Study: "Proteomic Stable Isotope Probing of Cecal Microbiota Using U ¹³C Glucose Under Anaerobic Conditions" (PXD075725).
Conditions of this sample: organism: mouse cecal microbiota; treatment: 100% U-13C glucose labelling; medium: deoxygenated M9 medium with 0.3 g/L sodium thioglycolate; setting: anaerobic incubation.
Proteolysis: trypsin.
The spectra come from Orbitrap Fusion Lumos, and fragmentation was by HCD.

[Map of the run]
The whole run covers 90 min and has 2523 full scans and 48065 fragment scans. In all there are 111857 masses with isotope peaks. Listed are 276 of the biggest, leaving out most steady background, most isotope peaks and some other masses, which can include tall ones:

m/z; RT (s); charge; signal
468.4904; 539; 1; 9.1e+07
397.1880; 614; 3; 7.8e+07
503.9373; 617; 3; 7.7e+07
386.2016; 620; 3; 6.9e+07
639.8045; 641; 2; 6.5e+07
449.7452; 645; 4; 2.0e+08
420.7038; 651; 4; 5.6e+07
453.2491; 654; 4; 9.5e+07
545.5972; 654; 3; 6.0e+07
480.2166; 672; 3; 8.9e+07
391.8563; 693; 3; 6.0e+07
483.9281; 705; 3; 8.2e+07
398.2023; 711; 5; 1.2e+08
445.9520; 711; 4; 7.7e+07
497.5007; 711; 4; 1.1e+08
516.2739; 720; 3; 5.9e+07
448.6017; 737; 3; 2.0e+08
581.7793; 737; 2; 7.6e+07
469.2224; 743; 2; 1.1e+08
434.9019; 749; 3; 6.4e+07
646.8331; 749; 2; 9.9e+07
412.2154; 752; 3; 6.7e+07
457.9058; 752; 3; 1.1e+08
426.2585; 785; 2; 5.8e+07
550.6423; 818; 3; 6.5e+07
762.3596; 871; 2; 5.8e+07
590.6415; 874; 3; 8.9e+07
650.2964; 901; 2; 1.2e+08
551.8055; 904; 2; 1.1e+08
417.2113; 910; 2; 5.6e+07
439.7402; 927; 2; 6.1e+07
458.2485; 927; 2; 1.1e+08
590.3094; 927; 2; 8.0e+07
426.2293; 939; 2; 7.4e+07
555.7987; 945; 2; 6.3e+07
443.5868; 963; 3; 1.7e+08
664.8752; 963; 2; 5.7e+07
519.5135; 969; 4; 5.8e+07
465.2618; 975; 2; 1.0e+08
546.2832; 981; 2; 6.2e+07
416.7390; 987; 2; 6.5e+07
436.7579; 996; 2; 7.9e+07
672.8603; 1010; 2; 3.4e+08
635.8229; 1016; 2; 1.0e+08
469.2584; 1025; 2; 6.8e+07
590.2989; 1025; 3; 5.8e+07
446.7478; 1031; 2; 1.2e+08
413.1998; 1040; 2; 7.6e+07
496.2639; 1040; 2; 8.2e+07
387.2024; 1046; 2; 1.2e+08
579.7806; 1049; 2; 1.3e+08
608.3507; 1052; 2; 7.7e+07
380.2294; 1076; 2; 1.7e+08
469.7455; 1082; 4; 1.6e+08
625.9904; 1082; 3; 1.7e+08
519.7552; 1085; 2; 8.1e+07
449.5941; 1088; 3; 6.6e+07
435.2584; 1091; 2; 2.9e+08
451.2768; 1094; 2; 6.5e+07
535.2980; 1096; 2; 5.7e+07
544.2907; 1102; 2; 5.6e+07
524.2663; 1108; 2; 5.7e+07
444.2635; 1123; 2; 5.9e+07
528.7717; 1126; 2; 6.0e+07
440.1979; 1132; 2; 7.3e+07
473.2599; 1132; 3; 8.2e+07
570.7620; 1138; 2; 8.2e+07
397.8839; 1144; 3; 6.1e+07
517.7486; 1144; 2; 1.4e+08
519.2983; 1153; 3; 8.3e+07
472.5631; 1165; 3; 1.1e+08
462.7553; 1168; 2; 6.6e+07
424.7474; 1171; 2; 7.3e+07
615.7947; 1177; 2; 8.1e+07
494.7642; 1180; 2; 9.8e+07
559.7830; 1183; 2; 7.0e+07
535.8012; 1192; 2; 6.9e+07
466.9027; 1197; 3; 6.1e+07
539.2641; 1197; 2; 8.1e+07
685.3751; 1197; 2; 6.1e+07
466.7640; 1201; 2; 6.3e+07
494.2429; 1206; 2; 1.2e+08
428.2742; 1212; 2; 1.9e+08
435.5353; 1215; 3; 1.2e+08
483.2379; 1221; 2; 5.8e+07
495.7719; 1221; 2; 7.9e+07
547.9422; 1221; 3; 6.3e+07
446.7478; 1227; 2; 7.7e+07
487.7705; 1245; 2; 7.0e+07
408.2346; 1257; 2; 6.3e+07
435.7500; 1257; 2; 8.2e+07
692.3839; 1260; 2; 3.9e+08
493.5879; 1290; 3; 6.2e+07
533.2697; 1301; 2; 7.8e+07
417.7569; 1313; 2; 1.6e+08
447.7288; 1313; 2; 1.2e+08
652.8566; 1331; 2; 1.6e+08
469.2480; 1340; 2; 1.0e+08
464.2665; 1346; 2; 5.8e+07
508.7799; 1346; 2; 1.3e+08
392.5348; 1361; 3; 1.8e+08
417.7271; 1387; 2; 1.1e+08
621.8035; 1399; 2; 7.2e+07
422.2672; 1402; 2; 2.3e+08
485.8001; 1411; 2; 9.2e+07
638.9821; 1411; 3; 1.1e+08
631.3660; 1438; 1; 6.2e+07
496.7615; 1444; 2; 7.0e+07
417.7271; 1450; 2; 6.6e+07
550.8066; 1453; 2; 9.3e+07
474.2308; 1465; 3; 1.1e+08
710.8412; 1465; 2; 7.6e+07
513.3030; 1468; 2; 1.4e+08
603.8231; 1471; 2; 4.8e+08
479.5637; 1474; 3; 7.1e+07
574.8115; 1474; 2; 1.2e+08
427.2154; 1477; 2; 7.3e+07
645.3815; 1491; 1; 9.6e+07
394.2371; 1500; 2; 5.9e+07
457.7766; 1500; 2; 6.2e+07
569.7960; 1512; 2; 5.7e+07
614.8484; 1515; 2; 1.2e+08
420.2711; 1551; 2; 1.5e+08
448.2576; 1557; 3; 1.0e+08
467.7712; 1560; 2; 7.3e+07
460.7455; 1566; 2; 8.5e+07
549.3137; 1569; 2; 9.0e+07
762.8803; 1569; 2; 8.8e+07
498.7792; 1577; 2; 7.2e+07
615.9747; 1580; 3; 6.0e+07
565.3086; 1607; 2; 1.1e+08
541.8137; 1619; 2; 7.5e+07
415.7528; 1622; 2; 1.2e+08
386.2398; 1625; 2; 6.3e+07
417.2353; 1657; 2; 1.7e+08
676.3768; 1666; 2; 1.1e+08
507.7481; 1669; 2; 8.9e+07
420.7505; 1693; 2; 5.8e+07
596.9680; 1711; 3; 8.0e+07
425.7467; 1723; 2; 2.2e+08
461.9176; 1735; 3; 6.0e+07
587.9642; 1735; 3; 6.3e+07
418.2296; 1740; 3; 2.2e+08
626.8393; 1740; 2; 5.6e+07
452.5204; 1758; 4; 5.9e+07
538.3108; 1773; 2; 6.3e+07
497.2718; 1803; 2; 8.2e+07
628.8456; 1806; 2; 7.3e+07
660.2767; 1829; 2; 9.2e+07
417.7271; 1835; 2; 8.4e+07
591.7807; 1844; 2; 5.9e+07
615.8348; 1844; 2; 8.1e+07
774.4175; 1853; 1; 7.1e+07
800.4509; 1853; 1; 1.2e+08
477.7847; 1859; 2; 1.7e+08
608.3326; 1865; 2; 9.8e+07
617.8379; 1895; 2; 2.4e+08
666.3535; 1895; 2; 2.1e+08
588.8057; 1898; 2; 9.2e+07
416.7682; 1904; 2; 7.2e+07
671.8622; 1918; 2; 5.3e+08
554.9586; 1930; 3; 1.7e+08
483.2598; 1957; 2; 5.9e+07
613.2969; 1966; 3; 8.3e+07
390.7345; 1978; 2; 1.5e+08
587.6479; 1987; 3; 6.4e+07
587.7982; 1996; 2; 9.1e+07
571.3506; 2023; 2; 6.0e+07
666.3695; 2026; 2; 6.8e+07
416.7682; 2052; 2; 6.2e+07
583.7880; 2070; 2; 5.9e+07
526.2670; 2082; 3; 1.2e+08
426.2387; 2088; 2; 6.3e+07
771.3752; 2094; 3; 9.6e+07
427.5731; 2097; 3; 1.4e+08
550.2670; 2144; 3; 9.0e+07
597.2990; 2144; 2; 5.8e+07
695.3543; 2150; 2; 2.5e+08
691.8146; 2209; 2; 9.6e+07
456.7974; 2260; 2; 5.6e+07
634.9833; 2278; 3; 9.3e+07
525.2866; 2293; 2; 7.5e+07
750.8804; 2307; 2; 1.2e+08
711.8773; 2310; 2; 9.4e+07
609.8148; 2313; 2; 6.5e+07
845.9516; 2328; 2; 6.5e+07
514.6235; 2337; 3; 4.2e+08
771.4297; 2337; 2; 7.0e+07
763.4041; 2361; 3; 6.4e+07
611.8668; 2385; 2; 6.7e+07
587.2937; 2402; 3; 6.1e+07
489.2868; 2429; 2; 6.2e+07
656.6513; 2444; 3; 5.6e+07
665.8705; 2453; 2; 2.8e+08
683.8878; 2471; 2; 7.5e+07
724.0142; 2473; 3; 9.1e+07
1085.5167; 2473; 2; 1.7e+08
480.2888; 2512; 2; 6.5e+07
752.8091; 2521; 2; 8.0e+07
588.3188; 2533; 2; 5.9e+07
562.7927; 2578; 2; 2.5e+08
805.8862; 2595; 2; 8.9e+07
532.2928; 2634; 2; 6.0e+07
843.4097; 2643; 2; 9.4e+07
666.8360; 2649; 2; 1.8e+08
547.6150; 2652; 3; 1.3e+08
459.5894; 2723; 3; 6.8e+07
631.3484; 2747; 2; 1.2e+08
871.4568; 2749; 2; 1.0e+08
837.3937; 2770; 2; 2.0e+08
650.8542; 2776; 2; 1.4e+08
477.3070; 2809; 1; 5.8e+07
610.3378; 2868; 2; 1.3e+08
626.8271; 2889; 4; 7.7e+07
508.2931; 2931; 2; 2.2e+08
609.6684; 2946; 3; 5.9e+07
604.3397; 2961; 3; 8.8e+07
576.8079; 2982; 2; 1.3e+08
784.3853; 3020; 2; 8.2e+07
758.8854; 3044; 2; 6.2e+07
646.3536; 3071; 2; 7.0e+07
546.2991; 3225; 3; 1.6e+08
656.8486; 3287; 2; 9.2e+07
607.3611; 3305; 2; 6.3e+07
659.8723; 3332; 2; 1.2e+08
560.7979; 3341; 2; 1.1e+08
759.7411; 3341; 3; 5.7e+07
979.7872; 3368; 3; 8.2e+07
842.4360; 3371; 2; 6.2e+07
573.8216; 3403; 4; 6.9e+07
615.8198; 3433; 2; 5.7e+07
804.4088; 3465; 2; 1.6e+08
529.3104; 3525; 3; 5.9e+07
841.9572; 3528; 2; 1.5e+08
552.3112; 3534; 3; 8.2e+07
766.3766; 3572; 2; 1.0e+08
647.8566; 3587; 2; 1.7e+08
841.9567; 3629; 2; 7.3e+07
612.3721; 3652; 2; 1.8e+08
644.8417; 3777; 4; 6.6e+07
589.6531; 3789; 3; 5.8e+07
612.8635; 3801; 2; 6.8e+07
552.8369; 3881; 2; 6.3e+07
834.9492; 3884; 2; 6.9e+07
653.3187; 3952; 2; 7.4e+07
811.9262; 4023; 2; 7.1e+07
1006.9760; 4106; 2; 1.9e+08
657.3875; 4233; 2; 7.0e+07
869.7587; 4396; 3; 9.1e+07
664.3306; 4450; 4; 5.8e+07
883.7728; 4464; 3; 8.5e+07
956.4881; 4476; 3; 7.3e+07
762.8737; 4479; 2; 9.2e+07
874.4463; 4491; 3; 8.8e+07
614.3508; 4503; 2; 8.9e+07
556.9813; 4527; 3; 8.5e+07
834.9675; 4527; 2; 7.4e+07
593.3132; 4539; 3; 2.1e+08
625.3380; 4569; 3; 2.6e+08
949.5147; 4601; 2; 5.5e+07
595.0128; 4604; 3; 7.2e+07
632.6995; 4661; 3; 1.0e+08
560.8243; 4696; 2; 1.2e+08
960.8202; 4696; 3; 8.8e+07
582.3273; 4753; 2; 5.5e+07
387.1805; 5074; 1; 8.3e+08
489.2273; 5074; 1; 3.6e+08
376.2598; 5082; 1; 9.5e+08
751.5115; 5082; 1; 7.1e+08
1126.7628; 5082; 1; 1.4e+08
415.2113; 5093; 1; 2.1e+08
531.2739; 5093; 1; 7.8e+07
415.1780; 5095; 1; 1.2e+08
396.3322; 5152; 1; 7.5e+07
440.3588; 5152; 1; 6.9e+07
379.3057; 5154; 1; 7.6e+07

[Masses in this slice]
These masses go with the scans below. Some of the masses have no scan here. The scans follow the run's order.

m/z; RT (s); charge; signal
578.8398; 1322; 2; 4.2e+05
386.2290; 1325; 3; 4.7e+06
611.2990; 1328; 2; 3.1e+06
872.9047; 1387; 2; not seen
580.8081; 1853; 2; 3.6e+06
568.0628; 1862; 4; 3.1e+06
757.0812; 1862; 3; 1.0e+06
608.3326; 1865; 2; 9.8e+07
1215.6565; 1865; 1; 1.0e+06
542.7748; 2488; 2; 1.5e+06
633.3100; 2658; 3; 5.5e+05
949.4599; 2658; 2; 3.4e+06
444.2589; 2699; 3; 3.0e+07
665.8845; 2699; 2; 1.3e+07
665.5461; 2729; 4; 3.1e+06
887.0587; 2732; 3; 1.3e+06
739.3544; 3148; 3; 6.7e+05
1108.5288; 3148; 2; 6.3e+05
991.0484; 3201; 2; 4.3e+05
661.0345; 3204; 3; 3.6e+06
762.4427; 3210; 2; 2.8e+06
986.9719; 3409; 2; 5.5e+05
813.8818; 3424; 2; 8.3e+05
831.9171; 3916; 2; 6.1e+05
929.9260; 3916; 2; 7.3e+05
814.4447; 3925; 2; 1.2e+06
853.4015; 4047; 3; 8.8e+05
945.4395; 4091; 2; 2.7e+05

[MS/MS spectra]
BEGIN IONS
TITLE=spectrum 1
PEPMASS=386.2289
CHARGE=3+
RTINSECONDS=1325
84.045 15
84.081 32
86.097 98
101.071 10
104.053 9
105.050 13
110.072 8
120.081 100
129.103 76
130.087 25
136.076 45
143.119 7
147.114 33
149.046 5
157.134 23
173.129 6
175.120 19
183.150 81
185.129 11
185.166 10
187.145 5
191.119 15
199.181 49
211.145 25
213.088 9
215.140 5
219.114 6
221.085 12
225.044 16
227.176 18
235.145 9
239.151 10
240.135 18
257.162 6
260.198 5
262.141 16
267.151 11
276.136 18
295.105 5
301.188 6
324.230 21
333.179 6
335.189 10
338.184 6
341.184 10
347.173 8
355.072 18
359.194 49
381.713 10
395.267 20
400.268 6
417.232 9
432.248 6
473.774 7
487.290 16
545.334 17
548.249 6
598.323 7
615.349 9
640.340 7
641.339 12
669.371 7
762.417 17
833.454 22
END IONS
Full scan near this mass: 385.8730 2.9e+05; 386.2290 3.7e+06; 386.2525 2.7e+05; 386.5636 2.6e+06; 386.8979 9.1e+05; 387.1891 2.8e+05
Assignments: {"imm Q-NH3": 84.045, "imm K-NH3": 84.081, "imm L/I": 86.097, "imm Q": 101.071, "imm F": 120.081, "y1-H2O": 129.103, "y1-NH3": 130.087, "y1": 147.114, "int(LA-CO)": 157.134, "a2": 183.150, "int(LA)": 185.129, "int(AF-CO)": 191.119, "int(IL-CO)": 199.181, "b2": 211.145, "int(PD)": 213.088, "int(AF)": 219.114, "int(IL)": 227.176, "y4-H2O²⁺": 235.145, "int(QK)": 257.162, "y2": 262.141, "int(FQ)": 276.136, "b3": 324.230, "y3-H2O": 341.184, "int(AFQ)": 347.173, "y3": 359.194, "y6²⁺": 381.713, "b4": 395.267, "y7²⁺": 417.232, "y8²⁺": 473.774, "y4": 487.290, "y5-NH3": 598.323, "y5": 615.349, "y6": 762.417, "y7": 833.454}
Best hit: PILAFQKPDK, 0.99

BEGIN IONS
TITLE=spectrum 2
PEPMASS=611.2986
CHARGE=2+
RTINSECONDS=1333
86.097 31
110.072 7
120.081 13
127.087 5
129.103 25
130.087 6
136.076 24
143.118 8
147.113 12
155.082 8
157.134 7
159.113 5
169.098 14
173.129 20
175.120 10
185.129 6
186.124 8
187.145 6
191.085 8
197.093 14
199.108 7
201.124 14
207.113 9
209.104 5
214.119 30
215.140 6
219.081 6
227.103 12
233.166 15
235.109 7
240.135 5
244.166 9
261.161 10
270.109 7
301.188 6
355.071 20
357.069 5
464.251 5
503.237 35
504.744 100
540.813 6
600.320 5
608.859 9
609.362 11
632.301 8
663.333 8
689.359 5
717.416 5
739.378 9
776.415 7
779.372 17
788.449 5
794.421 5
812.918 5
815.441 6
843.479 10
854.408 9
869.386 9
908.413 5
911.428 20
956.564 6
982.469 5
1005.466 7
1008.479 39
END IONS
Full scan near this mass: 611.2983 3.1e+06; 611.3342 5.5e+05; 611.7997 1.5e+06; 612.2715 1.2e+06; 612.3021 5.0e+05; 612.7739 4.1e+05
Assignments: {"imm F": 120.081, "y1-H2O": 129.103, "y1-NH3": 130.087, "imm Y": 136.076, "y1": 147.113, "a2": 186.124, "b2-NH3": 197.093, "b2": 214.119, "y2": 244.166, "int(PGD)": 270.109, "y3": 301.188, "y4": 464.251, "y10²⁺": 504.744, "y7": 739.378, "y8": 854.408, "y9": 911.428, "y10": 1008.479}
Best hit: VNPGDGAFYGPK, 0.99
Likely also present: MSPEFADEAAR/2 at m/z 612.27, with y1 175.120, b2 219.081, y6 632.301, y7 779.372, y8 908.413, y9 1005.466

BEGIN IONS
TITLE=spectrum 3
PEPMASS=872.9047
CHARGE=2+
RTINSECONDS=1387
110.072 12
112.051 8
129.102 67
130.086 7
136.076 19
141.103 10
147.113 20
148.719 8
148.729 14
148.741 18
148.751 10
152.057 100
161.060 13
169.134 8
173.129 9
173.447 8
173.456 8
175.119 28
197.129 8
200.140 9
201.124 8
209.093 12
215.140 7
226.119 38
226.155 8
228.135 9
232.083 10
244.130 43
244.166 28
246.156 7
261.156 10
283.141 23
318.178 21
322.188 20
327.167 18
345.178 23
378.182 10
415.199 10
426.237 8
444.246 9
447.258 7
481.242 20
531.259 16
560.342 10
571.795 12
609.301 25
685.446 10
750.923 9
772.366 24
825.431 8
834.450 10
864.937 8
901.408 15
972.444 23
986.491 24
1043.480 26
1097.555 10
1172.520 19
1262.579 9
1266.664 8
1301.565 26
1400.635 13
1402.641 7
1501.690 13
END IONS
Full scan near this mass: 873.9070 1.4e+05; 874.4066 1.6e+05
Assignments: {"y1-H2O": 129.102, "y1-NH3": 130.086, "imm Y": 136.076, "y1": 147.113, "b2-H2O": 226.119, "b2": 244.130, "y2": 261.156, "y3": 318.178, "b3-H2O": 327.167, "b3": 345.178, "b4-H2O": 426.237, "b4": 444.246, "y4": 481.242, "y6": 609.301, "y7": 772.366, "y8": 901.408, "y9": 972.444, "y10": 1043.480, "y11": 1172.520, "y12": 1301.565, "y13": 1400.635, "y14": 1501.690}
Best hit: DKTVEEAAEYGAYGNK, 0.99

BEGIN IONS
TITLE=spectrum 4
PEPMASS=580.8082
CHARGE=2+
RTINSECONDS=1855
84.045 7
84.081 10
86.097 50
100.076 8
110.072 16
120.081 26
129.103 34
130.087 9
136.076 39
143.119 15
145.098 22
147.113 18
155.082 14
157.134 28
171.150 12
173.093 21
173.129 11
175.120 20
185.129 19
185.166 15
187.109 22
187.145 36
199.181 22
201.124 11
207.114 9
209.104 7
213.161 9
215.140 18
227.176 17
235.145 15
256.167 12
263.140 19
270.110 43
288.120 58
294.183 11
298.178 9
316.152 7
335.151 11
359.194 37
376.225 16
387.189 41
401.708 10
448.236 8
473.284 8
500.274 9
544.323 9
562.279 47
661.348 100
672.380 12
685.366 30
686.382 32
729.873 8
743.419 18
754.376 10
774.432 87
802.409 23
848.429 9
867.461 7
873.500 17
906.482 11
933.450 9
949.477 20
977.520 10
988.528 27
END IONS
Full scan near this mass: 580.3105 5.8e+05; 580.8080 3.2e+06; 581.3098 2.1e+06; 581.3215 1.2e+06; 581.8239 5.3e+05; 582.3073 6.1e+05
Assignments: {"imm L/I": 86.097, "a2": 145.098, "b2-H2O": 155.082, "b2": 173.093, "y1": 175.120, "int(VI-CO)": 185.166, "int(VI)": 213.161, "b3-H2O": 270.110, "b3": 288.120, "int(TDV)": 316.152, "y2": 335.151, "a4": 359.194, "b4": 387.189, "y3": 448.236, "b5": 500.274, "y4": 562.279, "y5": 661.348, "y6": 774.432, "y7": 873.500, "y8": 988.528}
Best hit: ATDVIVNIC(+57.02)R, 0.99

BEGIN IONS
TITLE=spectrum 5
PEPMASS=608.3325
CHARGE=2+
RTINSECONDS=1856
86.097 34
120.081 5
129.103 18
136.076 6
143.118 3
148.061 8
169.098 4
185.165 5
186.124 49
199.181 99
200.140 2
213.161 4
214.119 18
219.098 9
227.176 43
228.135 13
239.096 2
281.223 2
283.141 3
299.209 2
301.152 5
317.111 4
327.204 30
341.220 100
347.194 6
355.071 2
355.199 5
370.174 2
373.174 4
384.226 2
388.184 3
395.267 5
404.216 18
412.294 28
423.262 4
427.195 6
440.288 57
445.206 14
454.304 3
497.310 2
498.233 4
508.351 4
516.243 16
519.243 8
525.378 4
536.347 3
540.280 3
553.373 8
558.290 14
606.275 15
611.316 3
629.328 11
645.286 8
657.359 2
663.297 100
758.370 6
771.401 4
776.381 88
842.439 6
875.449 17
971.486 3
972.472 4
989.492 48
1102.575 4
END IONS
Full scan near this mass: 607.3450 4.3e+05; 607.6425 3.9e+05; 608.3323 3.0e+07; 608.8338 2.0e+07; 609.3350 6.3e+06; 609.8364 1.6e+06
Assignments: {"imm L/I": 86.097, "y1": 148.061, "int(VL-CO)": 185.165, "int(GK)": 186.124, "a2": 199.181, "int(KA)": 200.140, "int(VL)": 213.161, "int(NV)": 214.119, "y2": 219.098, "b2": 227.176, "int(IN)": 228.135, "int(DGK)": 301.152, "int(GSDG)": 317.111, "int(INV)": 327.204, "b3": 341.220, "y3": 347.194, "int(LGSD)": 373.174, "int(NVLG)": 384.226, "int(SDGK)": 388.184, "y4": 404.216, "a4": 412.294, "b4-NH3": 423.262, "b4": 440.288, "y5": 519.243, "a5": 525.378, "b5-NH3": 536.347, "b5": 553.373, "y6": 606.275, "y7-H2O": 645.286, "y7": 663.297, "y8-H2O": 758.370, "y8": 776.381, "y9": 875.449, "y10-H2O": 971.486, "y10-NH3": 972.472, "y10": 989.492, "y11": 1102.575}
Best hit: IINVLGSDGKAE, 0.99

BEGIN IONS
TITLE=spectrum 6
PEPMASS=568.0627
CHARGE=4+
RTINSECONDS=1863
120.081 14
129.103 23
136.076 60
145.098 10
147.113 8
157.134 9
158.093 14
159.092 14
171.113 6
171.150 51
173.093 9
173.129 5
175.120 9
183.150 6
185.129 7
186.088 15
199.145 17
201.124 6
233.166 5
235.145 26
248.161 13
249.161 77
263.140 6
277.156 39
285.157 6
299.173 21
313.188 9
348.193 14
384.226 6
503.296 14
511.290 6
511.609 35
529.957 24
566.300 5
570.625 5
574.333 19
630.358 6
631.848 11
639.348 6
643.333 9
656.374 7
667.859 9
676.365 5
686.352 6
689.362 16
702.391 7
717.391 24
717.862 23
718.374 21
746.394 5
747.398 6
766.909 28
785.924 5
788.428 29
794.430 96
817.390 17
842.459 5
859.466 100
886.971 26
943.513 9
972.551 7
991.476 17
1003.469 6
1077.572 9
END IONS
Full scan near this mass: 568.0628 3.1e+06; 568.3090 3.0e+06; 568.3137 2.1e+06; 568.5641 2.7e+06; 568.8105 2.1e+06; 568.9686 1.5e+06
Assignments: {"imm Y": 136.076, "y1-NH3": 158.093, "a2": 171.150, "y1": 175.120, "b2": 199.145, "int(VNA)": 285.157, "int(NAL)": 299.173, "b3": 313.188, "b4": 384.226, "int(PIDGK)": 511.290, "y14³⁺": 529.957, "y11²⁺": 631.848, "y12²⁺": 689.362, "y16²⁺": 886.971, "y17²⁺": 943.513, "y9": 1077.572}
Best hit: VVNALGQPIDGKGPIQSEKYR, 0.99

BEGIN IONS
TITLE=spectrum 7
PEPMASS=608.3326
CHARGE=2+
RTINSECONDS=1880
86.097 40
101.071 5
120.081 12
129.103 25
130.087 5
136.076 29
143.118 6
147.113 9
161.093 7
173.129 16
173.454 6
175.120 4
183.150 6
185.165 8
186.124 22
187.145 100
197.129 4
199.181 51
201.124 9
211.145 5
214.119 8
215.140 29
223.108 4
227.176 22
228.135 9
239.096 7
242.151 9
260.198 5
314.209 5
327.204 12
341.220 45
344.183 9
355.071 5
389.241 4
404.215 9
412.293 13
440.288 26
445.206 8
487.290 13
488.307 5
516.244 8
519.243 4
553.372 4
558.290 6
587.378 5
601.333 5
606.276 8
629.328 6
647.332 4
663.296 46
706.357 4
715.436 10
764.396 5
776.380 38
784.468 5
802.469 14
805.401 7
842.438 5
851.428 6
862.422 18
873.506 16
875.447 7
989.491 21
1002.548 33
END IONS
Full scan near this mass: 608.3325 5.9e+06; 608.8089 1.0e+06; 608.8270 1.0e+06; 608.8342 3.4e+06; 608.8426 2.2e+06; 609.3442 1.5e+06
Same precursor as scan 5 and at about the same time. Recurring here: scan 5's b5, y4, y5, y6, y7, y8, y9 and y10.
Assignments: {"imm L/I": 86.097, "a2": 199.181, "b2": 227.176, "int(INV)": 327.204, "b3": 341.220, "y4": 404.215, "a4": 412.293, "b4": 440.288, "y5": 519.243, "b5": 553.372, "y6": 606.276, "y7": 663.296, "y8": 776.380, "y9": 875.447, "y10": 989.491}
Best hit: IINVLGSDGKAE, 0.99

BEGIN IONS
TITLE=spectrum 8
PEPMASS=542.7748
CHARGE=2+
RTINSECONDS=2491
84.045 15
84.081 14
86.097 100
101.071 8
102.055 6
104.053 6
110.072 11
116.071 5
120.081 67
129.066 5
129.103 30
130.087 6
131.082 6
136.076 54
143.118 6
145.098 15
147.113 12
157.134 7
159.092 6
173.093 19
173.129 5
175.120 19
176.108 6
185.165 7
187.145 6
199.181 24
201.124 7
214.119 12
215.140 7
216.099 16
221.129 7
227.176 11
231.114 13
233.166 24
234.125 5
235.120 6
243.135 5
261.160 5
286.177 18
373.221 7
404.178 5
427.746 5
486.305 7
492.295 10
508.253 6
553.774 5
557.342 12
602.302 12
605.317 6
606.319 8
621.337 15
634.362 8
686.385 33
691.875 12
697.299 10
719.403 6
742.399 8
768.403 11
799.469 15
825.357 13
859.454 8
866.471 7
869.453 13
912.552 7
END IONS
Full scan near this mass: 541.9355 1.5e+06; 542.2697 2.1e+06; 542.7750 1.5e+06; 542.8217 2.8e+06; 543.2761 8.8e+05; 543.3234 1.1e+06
Assignments: {"imm E-H2O": 84.045, "imm E": 102.055, "imm F": 120.081, "y1": 175.120, "b2": 216.099, "y4": 492.295, "y5": 621.337, "y6": 768.403, "y7": 869.453}
Best hit: TNTFEAVFR, 0.99
Likely also present: TALIEAITPR/2 at m/z 542.82, with b2 173.093, b3 286.177, y3 373.221, y4 486.305, y5 557.342, y6 686.385, y7 799.469, y8 912.552

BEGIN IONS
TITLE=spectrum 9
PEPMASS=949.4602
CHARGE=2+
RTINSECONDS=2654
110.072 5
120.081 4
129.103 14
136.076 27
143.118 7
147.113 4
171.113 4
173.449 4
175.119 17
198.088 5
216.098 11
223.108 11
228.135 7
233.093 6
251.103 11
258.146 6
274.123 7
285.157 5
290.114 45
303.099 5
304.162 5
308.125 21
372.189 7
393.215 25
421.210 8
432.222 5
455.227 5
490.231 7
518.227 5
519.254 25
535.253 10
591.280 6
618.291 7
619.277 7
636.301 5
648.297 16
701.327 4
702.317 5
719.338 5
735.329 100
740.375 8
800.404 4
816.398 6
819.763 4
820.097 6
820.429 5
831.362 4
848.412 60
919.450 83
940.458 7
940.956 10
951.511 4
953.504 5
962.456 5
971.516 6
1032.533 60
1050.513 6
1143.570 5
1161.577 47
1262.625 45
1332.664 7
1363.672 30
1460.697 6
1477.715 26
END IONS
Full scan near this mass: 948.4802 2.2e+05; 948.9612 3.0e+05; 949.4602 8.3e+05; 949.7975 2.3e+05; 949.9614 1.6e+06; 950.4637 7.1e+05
Assignments: {"imm Y": 136.076, "int(GL-CO)": 143.118, "int(GL)": 171.113, "y1": 175.119, "int(NT-H2O)": 198.088, "int(NT)": 216.098, "a2": 223.108, "int(LN)": 228.135, "b2-H2O": 233.093, "b2": 251.103, "int(SGL)": 258.146, "int(GLN)": 285.157, "b3-H2O": 290.114, "y2": 304.162, "b3": 308.125, "int(SGLN)": 372.189, "a4": 393.215, "b4": 421.210, "y3": 432.222, "b5-NH3": 518.227, "y4": 519.254, "b5": 535.253, "b6-H2O": 618.291, "b6-NH3": 619.277, "b6": 636.301, "y5": 648.297, "b7-H2O": 719.338, "y6": 735.329, "y7": 848.412, "y8": 919.450, "parent-H2O²⁺": 940.458, "parent-NH3²⁺": 940.956, "b9-NH3": 962.456, "y9": 1032.533, "b10": 1050.513, "y10-H2O": 1143.570, "y10": 1161.577, "y11": 1262.625, "y12": 1363.672, "y13-NH3": 1460.697, "y13": 1477.715}
Best hit: YSGLNTTELAISESQER, 0.99

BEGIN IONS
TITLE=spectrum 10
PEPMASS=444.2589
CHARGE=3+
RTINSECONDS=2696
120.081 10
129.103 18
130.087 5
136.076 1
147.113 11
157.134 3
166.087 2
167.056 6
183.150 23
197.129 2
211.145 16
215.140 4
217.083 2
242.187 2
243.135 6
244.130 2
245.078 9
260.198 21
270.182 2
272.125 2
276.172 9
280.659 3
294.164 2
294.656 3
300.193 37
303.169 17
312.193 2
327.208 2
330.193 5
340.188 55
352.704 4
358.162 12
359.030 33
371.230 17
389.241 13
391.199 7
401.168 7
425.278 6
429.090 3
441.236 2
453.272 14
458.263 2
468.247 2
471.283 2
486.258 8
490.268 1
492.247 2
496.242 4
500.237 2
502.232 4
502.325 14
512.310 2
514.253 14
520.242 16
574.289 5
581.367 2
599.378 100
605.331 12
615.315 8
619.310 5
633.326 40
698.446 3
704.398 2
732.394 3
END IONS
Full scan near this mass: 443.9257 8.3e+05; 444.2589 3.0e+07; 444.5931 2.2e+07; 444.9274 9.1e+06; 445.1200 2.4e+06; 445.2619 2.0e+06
Assignments: -
Best hit: no peptide assigned

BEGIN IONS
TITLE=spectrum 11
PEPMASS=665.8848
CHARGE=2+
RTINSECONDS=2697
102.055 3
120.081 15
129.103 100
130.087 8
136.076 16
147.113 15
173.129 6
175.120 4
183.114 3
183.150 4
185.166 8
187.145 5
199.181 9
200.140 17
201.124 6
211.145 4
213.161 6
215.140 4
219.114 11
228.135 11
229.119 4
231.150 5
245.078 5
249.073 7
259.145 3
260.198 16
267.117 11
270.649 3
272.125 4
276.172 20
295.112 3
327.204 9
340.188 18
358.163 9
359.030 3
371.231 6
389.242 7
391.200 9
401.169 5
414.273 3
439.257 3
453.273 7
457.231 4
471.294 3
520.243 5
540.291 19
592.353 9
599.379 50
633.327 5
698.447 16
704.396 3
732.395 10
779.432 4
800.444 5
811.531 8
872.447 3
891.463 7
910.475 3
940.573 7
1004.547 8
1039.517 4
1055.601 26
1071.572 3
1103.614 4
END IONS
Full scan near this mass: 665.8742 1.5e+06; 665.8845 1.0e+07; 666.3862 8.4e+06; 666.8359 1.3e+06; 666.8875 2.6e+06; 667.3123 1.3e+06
Assignments: -
Best hit: unknown

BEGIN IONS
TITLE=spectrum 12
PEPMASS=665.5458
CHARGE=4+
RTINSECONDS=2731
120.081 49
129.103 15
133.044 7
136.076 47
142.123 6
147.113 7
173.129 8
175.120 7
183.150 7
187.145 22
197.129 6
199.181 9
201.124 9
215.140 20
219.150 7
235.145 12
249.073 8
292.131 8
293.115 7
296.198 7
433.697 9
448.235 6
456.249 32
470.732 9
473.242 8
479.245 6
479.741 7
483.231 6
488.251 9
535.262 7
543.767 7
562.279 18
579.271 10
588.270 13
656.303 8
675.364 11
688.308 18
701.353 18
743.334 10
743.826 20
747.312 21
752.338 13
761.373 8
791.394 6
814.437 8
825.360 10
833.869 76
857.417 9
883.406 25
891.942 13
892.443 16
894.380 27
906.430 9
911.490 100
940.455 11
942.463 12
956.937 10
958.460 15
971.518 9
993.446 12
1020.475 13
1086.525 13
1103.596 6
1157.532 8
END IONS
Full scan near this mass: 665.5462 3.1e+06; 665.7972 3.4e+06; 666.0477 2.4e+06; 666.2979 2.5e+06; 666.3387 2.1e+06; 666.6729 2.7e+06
Assignments: {"imm F": 120.081, "imm C(cam)": 133.044, "imm Y": 136.076, "y1": 175.120, "int(YQ)": 292.131, "y3": 448.235, "y4": 562.279, "y9²⁺": 579.271, "y5": 675.364, "y11²⁺": 688.308, "y12-H2O²⁺": 743.334, "y12-NH3²⁺": 743.826, "b7": 747.312, "y12²⁺": 752.338, "y13-NH3²⁺": 825.360, "y13²⁺": 833.869, "y14²⁺": 883.406, "b8": 894.380, "y7": 906.430, "y15²⁺": 956.937, "b9": 993.446, "y8": 1020.475, "y9": 1157.532}
Best hit: NKTGEGC(+57.02)FVYQSMHNAC(+57.02)LNLC(+57.02)R, 0.99

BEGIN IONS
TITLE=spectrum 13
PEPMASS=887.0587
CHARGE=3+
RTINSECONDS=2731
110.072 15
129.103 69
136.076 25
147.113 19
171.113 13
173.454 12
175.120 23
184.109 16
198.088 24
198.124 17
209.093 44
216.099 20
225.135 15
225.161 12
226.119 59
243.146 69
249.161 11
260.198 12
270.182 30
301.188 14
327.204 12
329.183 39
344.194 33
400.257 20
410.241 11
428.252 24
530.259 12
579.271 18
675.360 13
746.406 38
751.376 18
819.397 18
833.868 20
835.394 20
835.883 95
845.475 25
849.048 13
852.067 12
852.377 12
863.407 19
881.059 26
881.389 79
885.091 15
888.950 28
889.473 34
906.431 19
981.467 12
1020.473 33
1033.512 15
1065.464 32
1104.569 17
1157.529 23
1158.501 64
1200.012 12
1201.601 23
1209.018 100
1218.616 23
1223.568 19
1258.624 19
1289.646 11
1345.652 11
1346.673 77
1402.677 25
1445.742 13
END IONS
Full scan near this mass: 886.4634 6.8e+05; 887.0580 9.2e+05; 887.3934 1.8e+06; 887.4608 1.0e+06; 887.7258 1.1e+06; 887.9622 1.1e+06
The same neutral mass as scan 12, in a different charge state and at about the same time. Shared peaks include that scan's y1, y5, y7, y8, y9, y9²⁺ and y13²⁺.
Assignments: {"imm H": 110.072, "imm Y": 136.076, "y1": 175.120, "b2-H2O": 225.135, "b2-NH3": 226.119, "b2": 243.146, "b3": 344.194, "b5": 530.259, "y9²⁺": 579.271, "y5": 675.360, "y13²⁺": 833.868, "y6": 835.394, "y21³⁺": 849.048, "parent-H2O³⁺": 881.059, "parent-NH3³⁺": 881.389, "y7": 906.431, "y8": 1020.473, "y17²⁺": 1065.464, "y9": 1157.529, "y19²⁺": 1158.501, "y20-H2O²⁺": 1200.012, "y20²⁺": 1209.018}
Best hit: NKTGEGC(+57.02)FVYQSMHNAC(+57.02)LNLC(+57.02)R, 0.90
Likely also present: GSALVGANC(+57.02)VVGNSVELK/2 at m/z 887.46, with y1 147.113, b3 216.099, y2 260.198, b4 329.183, b5 428.252, y7 746.406, y8 845.475, y10 1104.569, y11 1218.616, y13 1346.673, y14 1445.742

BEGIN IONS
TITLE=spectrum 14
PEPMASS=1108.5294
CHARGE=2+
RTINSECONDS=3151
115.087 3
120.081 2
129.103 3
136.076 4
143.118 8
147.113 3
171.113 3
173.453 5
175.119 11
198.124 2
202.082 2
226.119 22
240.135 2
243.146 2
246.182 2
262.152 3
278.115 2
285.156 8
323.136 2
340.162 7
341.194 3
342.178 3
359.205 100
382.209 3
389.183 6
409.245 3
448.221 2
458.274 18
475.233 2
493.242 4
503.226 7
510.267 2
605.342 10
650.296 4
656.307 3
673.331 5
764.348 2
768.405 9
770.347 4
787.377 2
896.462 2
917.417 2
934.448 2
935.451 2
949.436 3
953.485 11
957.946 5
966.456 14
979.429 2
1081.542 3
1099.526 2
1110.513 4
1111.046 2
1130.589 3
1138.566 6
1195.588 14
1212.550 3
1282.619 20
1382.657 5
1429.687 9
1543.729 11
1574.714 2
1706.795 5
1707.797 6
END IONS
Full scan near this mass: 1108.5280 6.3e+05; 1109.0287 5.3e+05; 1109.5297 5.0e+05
Assignments: {"imm F": 120.081, "imm Y": 136.076, "a2": 143.118, "b2": 171.113, "y1": 175.119, "int(PQ-CO)": 198.124, "int(SGG)": 202.082, "int(PQ)": 226.119, "y2": 262.152, "int(YN)": 278.115, "b3": 285.156, "int(NPQ)": 340.162, "y3-H2O": 341.194, "y3-NH3": 342.178, "y3": 359.205, "b4": 382.209, "int(PQY)": 389.183, "y4": 458.274, "b5-NH3": 493.242, "int(NPQY)": 503.226, "b5": 510.267, "y5": 605.342, "int(PQYNF)": 650.296, "b6-NH3": 656.307, "b6": 673.331, "y6": 768.405, "b7-NH3": 770.347, "b7": 787.377, "y7": 896.462, "b8-NH3": 917.417, "b8": 934.448, "b8 M+1": 935.451, "y8": 953.485, "y17-NH3²⁺": 957.946, "y17²⁺": 966.456, "y9": 1081.542, "parent-H2O²⁺": 1099.526, "y10": 1138.566, "y11": 1195.588, "y12": 1282.619, "y13": 1429.687, "y14": 1543.729, "y15": 1706.795, "y15 M+1": 1707.797}
Best hit: GINPQYNFSGGQGQYFVPSR, 0.99

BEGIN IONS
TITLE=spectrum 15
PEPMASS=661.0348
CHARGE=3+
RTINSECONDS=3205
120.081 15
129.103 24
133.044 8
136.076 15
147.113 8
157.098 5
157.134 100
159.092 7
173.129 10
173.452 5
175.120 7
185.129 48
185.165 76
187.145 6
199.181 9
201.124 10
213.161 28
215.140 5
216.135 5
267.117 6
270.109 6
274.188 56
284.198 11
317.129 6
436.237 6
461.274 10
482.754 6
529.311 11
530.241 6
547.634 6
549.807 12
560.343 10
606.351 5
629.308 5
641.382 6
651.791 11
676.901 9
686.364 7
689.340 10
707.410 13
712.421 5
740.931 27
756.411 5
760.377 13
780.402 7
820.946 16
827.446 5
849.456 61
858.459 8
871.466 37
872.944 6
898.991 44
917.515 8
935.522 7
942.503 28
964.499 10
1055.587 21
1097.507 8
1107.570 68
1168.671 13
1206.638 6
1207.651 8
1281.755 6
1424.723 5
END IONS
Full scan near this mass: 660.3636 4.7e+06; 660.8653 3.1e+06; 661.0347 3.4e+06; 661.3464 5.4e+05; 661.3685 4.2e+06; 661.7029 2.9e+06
Assignments: {"int(VG-CO)": 129.103, "imm C(cam)": 133.044, "int(VG)": 157.098, "a2": 157.134, "y1": 175.120, "b2": 185.129, "int(IV-CO)": 185.165, "int(IV)": 213.161, "y2": 274.188, "b3": 284.198, "int(VGC(+57.02))": 317.129, "y8²⁺": 436.237, "b7": 629.308, "y12²⁺": 641.382, "y13²⁺": 676.901, "y14²⁺": 712.421, "y15²⁺": 740.931, "y16²⁺": 820.946, "y17²⁺": 849.456, "y8": 871.466, "y18²⁺": 898.991, "y9": 942.503, "y10": 1055.587, "y11": 1168.671, "y12": 1281.755}
Best hit: AIVGC(+57.02)GAALLLAPEKGADVR, 0.99

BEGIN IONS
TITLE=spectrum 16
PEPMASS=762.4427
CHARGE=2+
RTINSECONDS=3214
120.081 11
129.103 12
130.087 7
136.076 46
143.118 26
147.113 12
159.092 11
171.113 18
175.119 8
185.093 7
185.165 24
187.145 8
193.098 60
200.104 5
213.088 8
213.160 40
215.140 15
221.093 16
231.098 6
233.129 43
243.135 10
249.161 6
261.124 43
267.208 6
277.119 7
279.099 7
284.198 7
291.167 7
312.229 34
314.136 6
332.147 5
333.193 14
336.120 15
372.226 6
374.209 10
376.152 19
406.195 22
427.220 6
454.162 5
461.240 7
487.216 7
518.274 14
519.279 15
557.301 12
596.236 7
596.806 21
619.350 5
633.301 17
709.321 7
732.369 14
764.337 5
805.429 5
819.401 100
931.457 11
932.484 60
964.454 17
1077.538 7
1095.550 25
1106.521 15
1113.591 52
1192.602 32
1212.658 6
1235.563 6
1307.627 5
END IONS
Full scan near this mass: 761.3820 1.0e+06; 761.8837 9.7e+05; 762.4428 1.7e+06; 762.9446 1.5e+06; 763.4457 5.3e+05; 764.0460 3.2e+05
Assignments: {"y1": 175.119, "a2": 185.165, "b2": 213.160, "b3": 312.229, "y10²⁺": 557.301, "y10": 1113.591, "y11": 1212.658}
Best hit: VLVVPTNEELAIAR, 0.90

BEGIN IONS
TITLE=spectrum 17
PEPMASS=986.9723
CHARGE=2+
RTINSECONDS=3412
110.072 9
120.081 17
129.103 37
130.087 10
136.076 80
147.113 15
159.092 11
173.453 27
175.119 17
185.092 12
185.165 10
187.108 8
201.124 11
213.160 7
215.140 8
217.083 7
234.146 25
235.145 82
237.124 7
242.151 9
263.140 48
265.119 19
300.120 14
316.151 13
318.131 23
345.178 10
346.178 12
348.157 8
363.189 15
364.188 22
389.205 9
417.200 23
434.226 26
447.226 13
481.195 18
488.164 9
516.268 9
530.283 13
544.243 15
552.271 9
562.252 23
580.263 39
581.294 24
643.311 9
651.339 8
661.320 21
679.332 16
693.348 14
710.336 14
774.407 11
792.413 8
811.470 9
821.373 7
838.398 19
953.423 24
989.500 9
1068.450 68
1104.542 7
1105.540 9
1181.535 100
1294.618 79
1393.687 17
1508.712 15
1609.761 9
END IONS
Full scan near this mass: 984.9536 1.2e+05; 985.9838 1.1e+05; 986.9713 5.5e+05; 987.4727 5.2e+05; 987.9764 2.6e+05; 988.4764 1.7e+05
Assignments: {"imm F": 120.081, "y1-H2O": 129.103, "y1-NH3": 130.087, "imm Y": 136.076, "y1": 147.113, "int(TD)": 217.083, "y2": 234.146, "a2": 235.145, "int(YT-CO)": 237.124, "b2": 263.140, "int(YT)": 265.119, "int(TTD-H2O)": 300.120, "int(TDV)": 316.151, "int(TTD)": 318.131, "y3-H2O": 345.178, "b3-H2O": 346.178, "int(EFA)": 348.157, "y3": 363.189, "b3": 364.188, "y4-NH3": 417.200, "y4": 434.226, "b4-H2O": 447.226, "int(YTTD)": 481.195, "a5": 552.271, "b5-H2O": 562.252, "b5": 580.263, "y5": 581.294, "a6": 651.339, "b6-H2O": 661.320, "b6": 679.332, "y6": 710.336, "y7-NH3": 821.373, "y7": 838.398, "y11": 1294.618, "y12": 1393.687, "y13": 1508.712, "y14": 1609.761}
Best hit: VYTTDVVVEEQEFAESK, 0.99

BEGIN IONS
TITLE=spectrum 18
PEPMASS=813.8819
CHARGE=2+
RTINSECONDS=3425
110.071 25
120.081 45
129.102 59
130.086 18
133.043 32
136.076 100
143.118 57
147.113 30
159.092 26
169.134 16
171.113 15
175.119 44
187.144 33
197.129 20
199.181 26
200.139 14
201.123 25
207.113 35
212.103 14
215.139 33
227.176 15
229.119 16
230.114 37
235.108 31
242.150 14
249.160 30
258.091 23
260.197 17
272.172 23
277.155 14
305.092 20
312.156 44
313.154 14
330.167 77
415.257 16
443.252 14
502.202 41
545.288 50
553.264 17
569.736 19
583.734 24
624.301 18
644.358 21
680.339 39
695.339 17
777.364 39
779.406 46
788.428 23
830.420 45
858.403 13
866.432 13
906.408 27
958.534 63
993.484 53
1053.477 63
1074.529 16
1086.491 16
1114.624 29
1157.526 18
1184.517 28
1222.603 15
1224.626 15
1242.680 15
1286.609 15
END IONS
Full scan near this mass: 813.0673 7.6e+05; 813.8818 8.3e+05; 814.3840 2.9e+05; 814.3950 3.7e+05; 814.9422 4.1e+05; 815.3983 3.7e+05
Assignments: {"imm F": 120.081, "y1-H2O": 129.102, "y1-NH3": 130.086, "y1": 147.113, "a2": 187.144, "b2-H2O": 197.129, "b2": 215.139, "y2": 260.197, "b3-H2O": 312.156, "b3": 330.167, "a4": 415.257, "b4": 443.252, "y7": 777.364, "y8": 906.408, "y9": 1053.477, "y10": 1184.517}
Best hit: ITDLMFEGTEDDLK, 0.99
Likely also present: SHGLDAVVLDTAVANNYAAGGEYK/3 at m/z 812.40, with y5 553.264, y6 624.301, b7 680.339, y7 695.339, b8 779.406, y8 858.403, y10 1086.491, y11 1157.526

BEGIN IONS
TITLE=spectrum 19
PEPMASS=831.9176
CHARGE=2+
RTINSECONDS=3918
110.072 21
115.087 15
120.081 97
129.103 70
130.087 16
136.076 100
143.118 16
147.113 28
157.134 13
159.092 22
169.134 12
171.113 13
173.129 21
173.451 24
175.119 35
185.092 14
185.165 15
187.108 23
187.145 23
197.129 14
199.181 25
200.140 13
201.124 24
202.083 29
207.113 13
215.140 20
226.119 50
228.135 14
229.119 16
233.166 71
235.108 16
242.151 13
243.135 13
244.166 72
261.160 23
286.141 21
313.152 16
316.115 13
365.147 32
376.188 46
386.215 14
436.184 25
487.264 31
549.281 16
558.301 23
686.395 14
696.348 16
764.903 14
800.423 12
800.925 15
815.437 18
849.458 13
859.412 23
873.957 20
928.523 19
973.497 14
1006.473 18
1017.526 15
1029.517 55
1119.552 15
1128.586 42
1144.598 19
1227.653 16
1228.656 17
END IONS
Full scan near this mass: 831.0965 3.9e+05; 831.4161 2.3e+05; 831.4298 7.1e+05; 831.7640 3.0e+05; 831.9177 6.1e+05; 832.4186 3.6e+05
Assignments: {"imm F": 120.081, "imm Y": 136.076, "y1": 175.119, "b2": 202.083, "b3": 365.147, "y3": 386.215, "b4": 436.184, "y4": 549.281, "y5": 696.348, "y6": 859.412, "y8": 1029.517, "y9": 1128.586, "y10": 1227.653, "y10 M+1": 1228.656}
Best hit: SNYAVVGLYFYPNR, 0.99

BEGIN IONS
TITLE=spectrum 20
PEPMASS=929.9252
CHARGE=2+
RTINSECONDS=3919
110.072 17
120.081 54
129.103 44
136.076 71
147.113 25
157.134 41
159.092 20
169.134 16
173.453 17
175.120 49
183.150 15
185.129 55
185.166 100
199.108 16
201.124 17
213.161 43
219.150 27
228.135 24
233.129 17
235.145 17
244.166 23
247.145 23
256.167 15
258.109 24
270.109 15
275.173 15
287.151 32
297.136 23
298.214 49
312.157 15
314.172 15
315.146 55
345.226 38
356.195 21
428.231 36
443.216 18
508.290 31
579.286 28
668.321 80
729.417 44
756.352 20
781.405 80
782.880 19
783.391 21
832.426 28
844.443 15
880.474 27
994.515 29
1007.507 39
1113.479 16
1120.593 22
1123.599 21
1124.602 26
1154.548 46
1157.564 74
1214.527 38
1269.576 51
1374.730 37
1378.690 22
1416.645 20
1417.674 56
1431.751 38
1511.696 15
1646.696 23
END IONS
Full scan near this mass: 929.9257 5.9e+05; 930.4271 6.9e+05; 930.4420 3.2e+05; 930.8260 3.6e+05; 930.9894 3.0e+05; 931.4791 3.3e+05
Assignments: {"imm F": 120.081, "imm Y": 136.076, "y1": 175.120, "a2": 185.166, "b2": 213.161, "y3": 345.226, "b4": 443.216, "y4": 508.290, "y5": 668.321, "y6": 781.405, "y7": 880.474, "y8": 994.515, "y9": 1154.548, "y10": 1269.576, "y11": 1416.645, "y13": 1646.696}
Best hit: IVDDFDC(+57.02)NVIC(+57.02)YGLR, 0.99

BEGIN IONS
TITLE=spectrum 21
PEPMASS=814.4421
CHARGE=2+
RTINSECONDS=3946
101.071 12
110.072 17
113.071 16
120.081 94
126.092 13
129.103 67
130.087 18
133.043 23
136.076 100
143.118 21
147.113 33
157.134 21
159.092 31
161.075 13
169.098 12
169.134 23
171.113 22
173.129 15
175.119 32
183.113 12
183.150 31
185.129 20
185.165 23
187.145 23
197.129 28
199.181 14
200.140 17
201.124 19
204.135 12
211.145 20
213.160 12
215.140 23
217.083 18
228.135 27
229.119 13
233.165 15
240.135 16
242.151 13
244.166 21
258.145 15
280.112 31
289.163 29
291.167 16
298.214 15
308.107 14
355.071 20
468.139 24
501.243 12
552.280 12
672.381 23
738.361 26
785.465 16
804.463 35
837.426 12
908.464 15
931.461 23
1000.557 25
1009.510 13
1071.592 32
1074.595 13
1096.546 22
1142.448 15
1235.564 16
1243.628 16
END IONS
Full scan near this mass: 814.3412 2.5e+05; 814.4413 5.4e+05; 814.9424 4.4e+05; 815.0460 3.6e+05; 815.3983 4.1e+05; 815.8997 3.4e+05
Assignments: {"y1": 175.119, "a2": 200.140, "b2": 228.135, "y2": 289.163, "y6": 672.381, "y7": 785.465, "y9": 1000.557, "y10": 1071.592}
Best hit: INSELANTLGNLVNR, 0.90

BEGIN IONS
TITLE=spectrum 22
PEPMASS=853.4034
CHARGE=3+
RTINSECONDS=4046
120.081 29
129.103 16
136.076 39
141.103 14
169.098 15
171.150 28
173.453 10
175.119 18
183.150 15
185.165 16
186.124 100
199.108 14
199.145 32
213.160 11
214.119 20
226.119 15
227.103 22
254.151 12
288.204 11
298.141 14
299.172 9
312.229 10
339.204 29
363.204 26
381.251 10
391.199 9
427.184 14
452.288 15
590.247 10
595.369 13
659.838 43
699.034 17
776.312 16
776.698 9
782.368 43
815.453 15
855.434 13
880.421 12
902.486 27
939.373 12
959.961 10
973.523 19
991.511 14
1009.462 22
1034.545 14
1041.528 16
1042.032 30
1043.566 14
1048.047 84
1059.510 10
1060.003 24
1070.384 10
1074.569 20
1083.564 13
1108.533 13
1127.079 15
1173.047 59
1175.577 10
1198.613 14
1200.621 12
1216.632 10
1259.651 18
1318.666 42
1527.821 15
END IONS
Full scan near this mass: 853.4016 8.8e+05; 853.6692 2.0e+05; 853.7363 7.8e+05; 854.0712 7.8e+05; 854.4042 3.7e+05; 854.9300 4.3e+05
Assignments: {"imm F": 120.081, "imm Y": 136.076, "y1": 175.119, "a2": 186.124, "b2": 214.119, "y2": 288.204, "int(PEA)": 298.141, "int(PEAE)": 427.184, "int(PEAEY)": 590.247, "y5": 595.369, "y21³⁺": 782.368, "y7": 815.453, "y8": 902.486, "y17²⁺": 959.961, "y9": 973.523, "y19²⁺": 1060.003, "y10": 1074.569, "y21²⁺": 1173.047, "y12": 1259.651}
Best hit: NVPEAEYADYFGQTASGYGHILR, 0.99

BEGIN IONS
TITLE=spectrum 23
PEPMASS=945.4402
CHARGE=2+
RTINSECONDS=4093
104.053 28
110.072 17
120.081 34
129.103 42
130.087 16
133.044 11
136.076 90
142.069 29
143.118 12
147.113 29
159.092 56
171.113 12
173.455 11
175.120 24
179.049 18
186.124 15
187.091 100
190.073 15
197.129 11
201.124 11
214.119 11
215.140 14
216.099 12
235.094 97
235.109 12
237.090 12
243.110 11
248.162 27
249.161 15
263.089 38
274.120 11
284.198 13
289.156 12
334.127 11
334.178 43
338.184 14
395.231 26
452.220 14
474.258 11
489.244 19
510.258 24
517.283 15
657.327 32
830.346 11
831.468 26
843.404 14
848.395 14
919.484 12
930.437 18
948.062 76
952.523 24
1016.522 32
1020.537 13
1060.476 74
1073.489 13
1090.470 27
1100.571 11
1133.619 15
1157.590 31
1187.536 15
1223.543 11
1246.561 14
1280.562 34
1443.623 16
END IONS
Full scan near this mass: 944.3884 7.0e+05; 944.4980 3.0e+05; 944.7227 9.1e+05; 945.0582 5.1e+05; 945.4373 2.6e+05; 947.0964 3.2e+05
Assignments: {"imm M": 104.053, "imm Y": 136.076, "a2": 143.118, "b2": 171.113, "y1": 175.120, "b3": 334.178, "y4": 489.244, "y7": 848.395, "y9": 1060.476, "y10": 1223.543, "y11": 1280.562, "y12": 1443.623}
Best hit: LGYLYGYPDMLDANER, 0.99
Likely also present: MMAGNEGTYHYSNEGVC(+57.02)SWFDFTK/3 at m/z 944.39, with y1 147.113, y2 248.162, b2 263.089, b3 334.127, y3 395.231, y4 510.258, y5 657.327, y6 843.404, y7 930.437, y8 1090.470, y10 1246.561

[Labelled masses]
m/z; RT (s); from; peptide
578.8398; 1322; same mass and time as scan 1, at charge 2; PILAFQKPDK
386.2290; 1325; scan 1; PILAFQKPDK
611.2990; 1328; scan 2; VNPGDGAFYGPK
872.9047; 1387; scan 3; DKTVEEAAEYGAYGNK
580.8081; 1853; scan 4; ATDVIVNIC(+57.02)R
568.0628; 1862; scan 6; VVNALGQPIDGKGPIQSEKYR
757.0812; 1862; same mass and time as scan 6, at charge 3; VVNALGQPIDGKGPIQSEKYR
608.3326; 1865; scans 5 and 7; IINVLGSDGKAE
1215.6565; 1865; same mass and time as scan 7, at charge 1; IINVLGSDGKAE
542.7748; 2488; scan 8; TNTFEAVFR
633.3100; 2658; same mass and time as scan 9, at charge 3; YSGLNTTELAISESQER
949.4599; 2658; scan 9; YSGLNTTELAISESQER
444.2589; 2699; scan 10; unknown
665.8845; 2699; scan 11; unknown
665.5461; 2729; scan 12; NKTGEGC(+57.02)FVYQSMHNAC(+57.02)LNLC(+57.02)R
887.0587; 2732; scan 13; NKTGEGC(+57.02)FVYQSMHNAC(+57.02)LNLC(+57.02)R
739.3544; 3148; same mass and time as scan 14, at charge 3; GINPQYNFSGGQGQYFVPSR
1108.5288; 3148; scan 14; GINPQYNFSGGQGQYFVPSR
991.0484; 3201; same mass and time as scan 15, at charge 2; AIVGC(+57.02)GAALLLAPEKGADVR
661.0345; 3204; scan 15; AIVGC(+57.02)GAALLLAPEKGADVR
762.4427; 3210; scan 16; VLVVPTNEELAIAR
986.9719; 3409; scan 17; VYTTDVVVEEQEFAESK
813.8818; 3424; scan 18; ITDLMFEGTEDDLK
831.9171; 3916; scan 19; SNYAVVGLYFYPNR
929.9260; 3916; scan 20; IVDDFDC(+57.02)NVIC(+57.02)YGLR
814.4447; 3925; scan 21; INSELANTLGNLVNR
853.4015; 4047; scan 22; NVPEAEYADYFGQTASGYGHILR
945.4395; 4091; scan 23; LGYLYGYPDMLDANER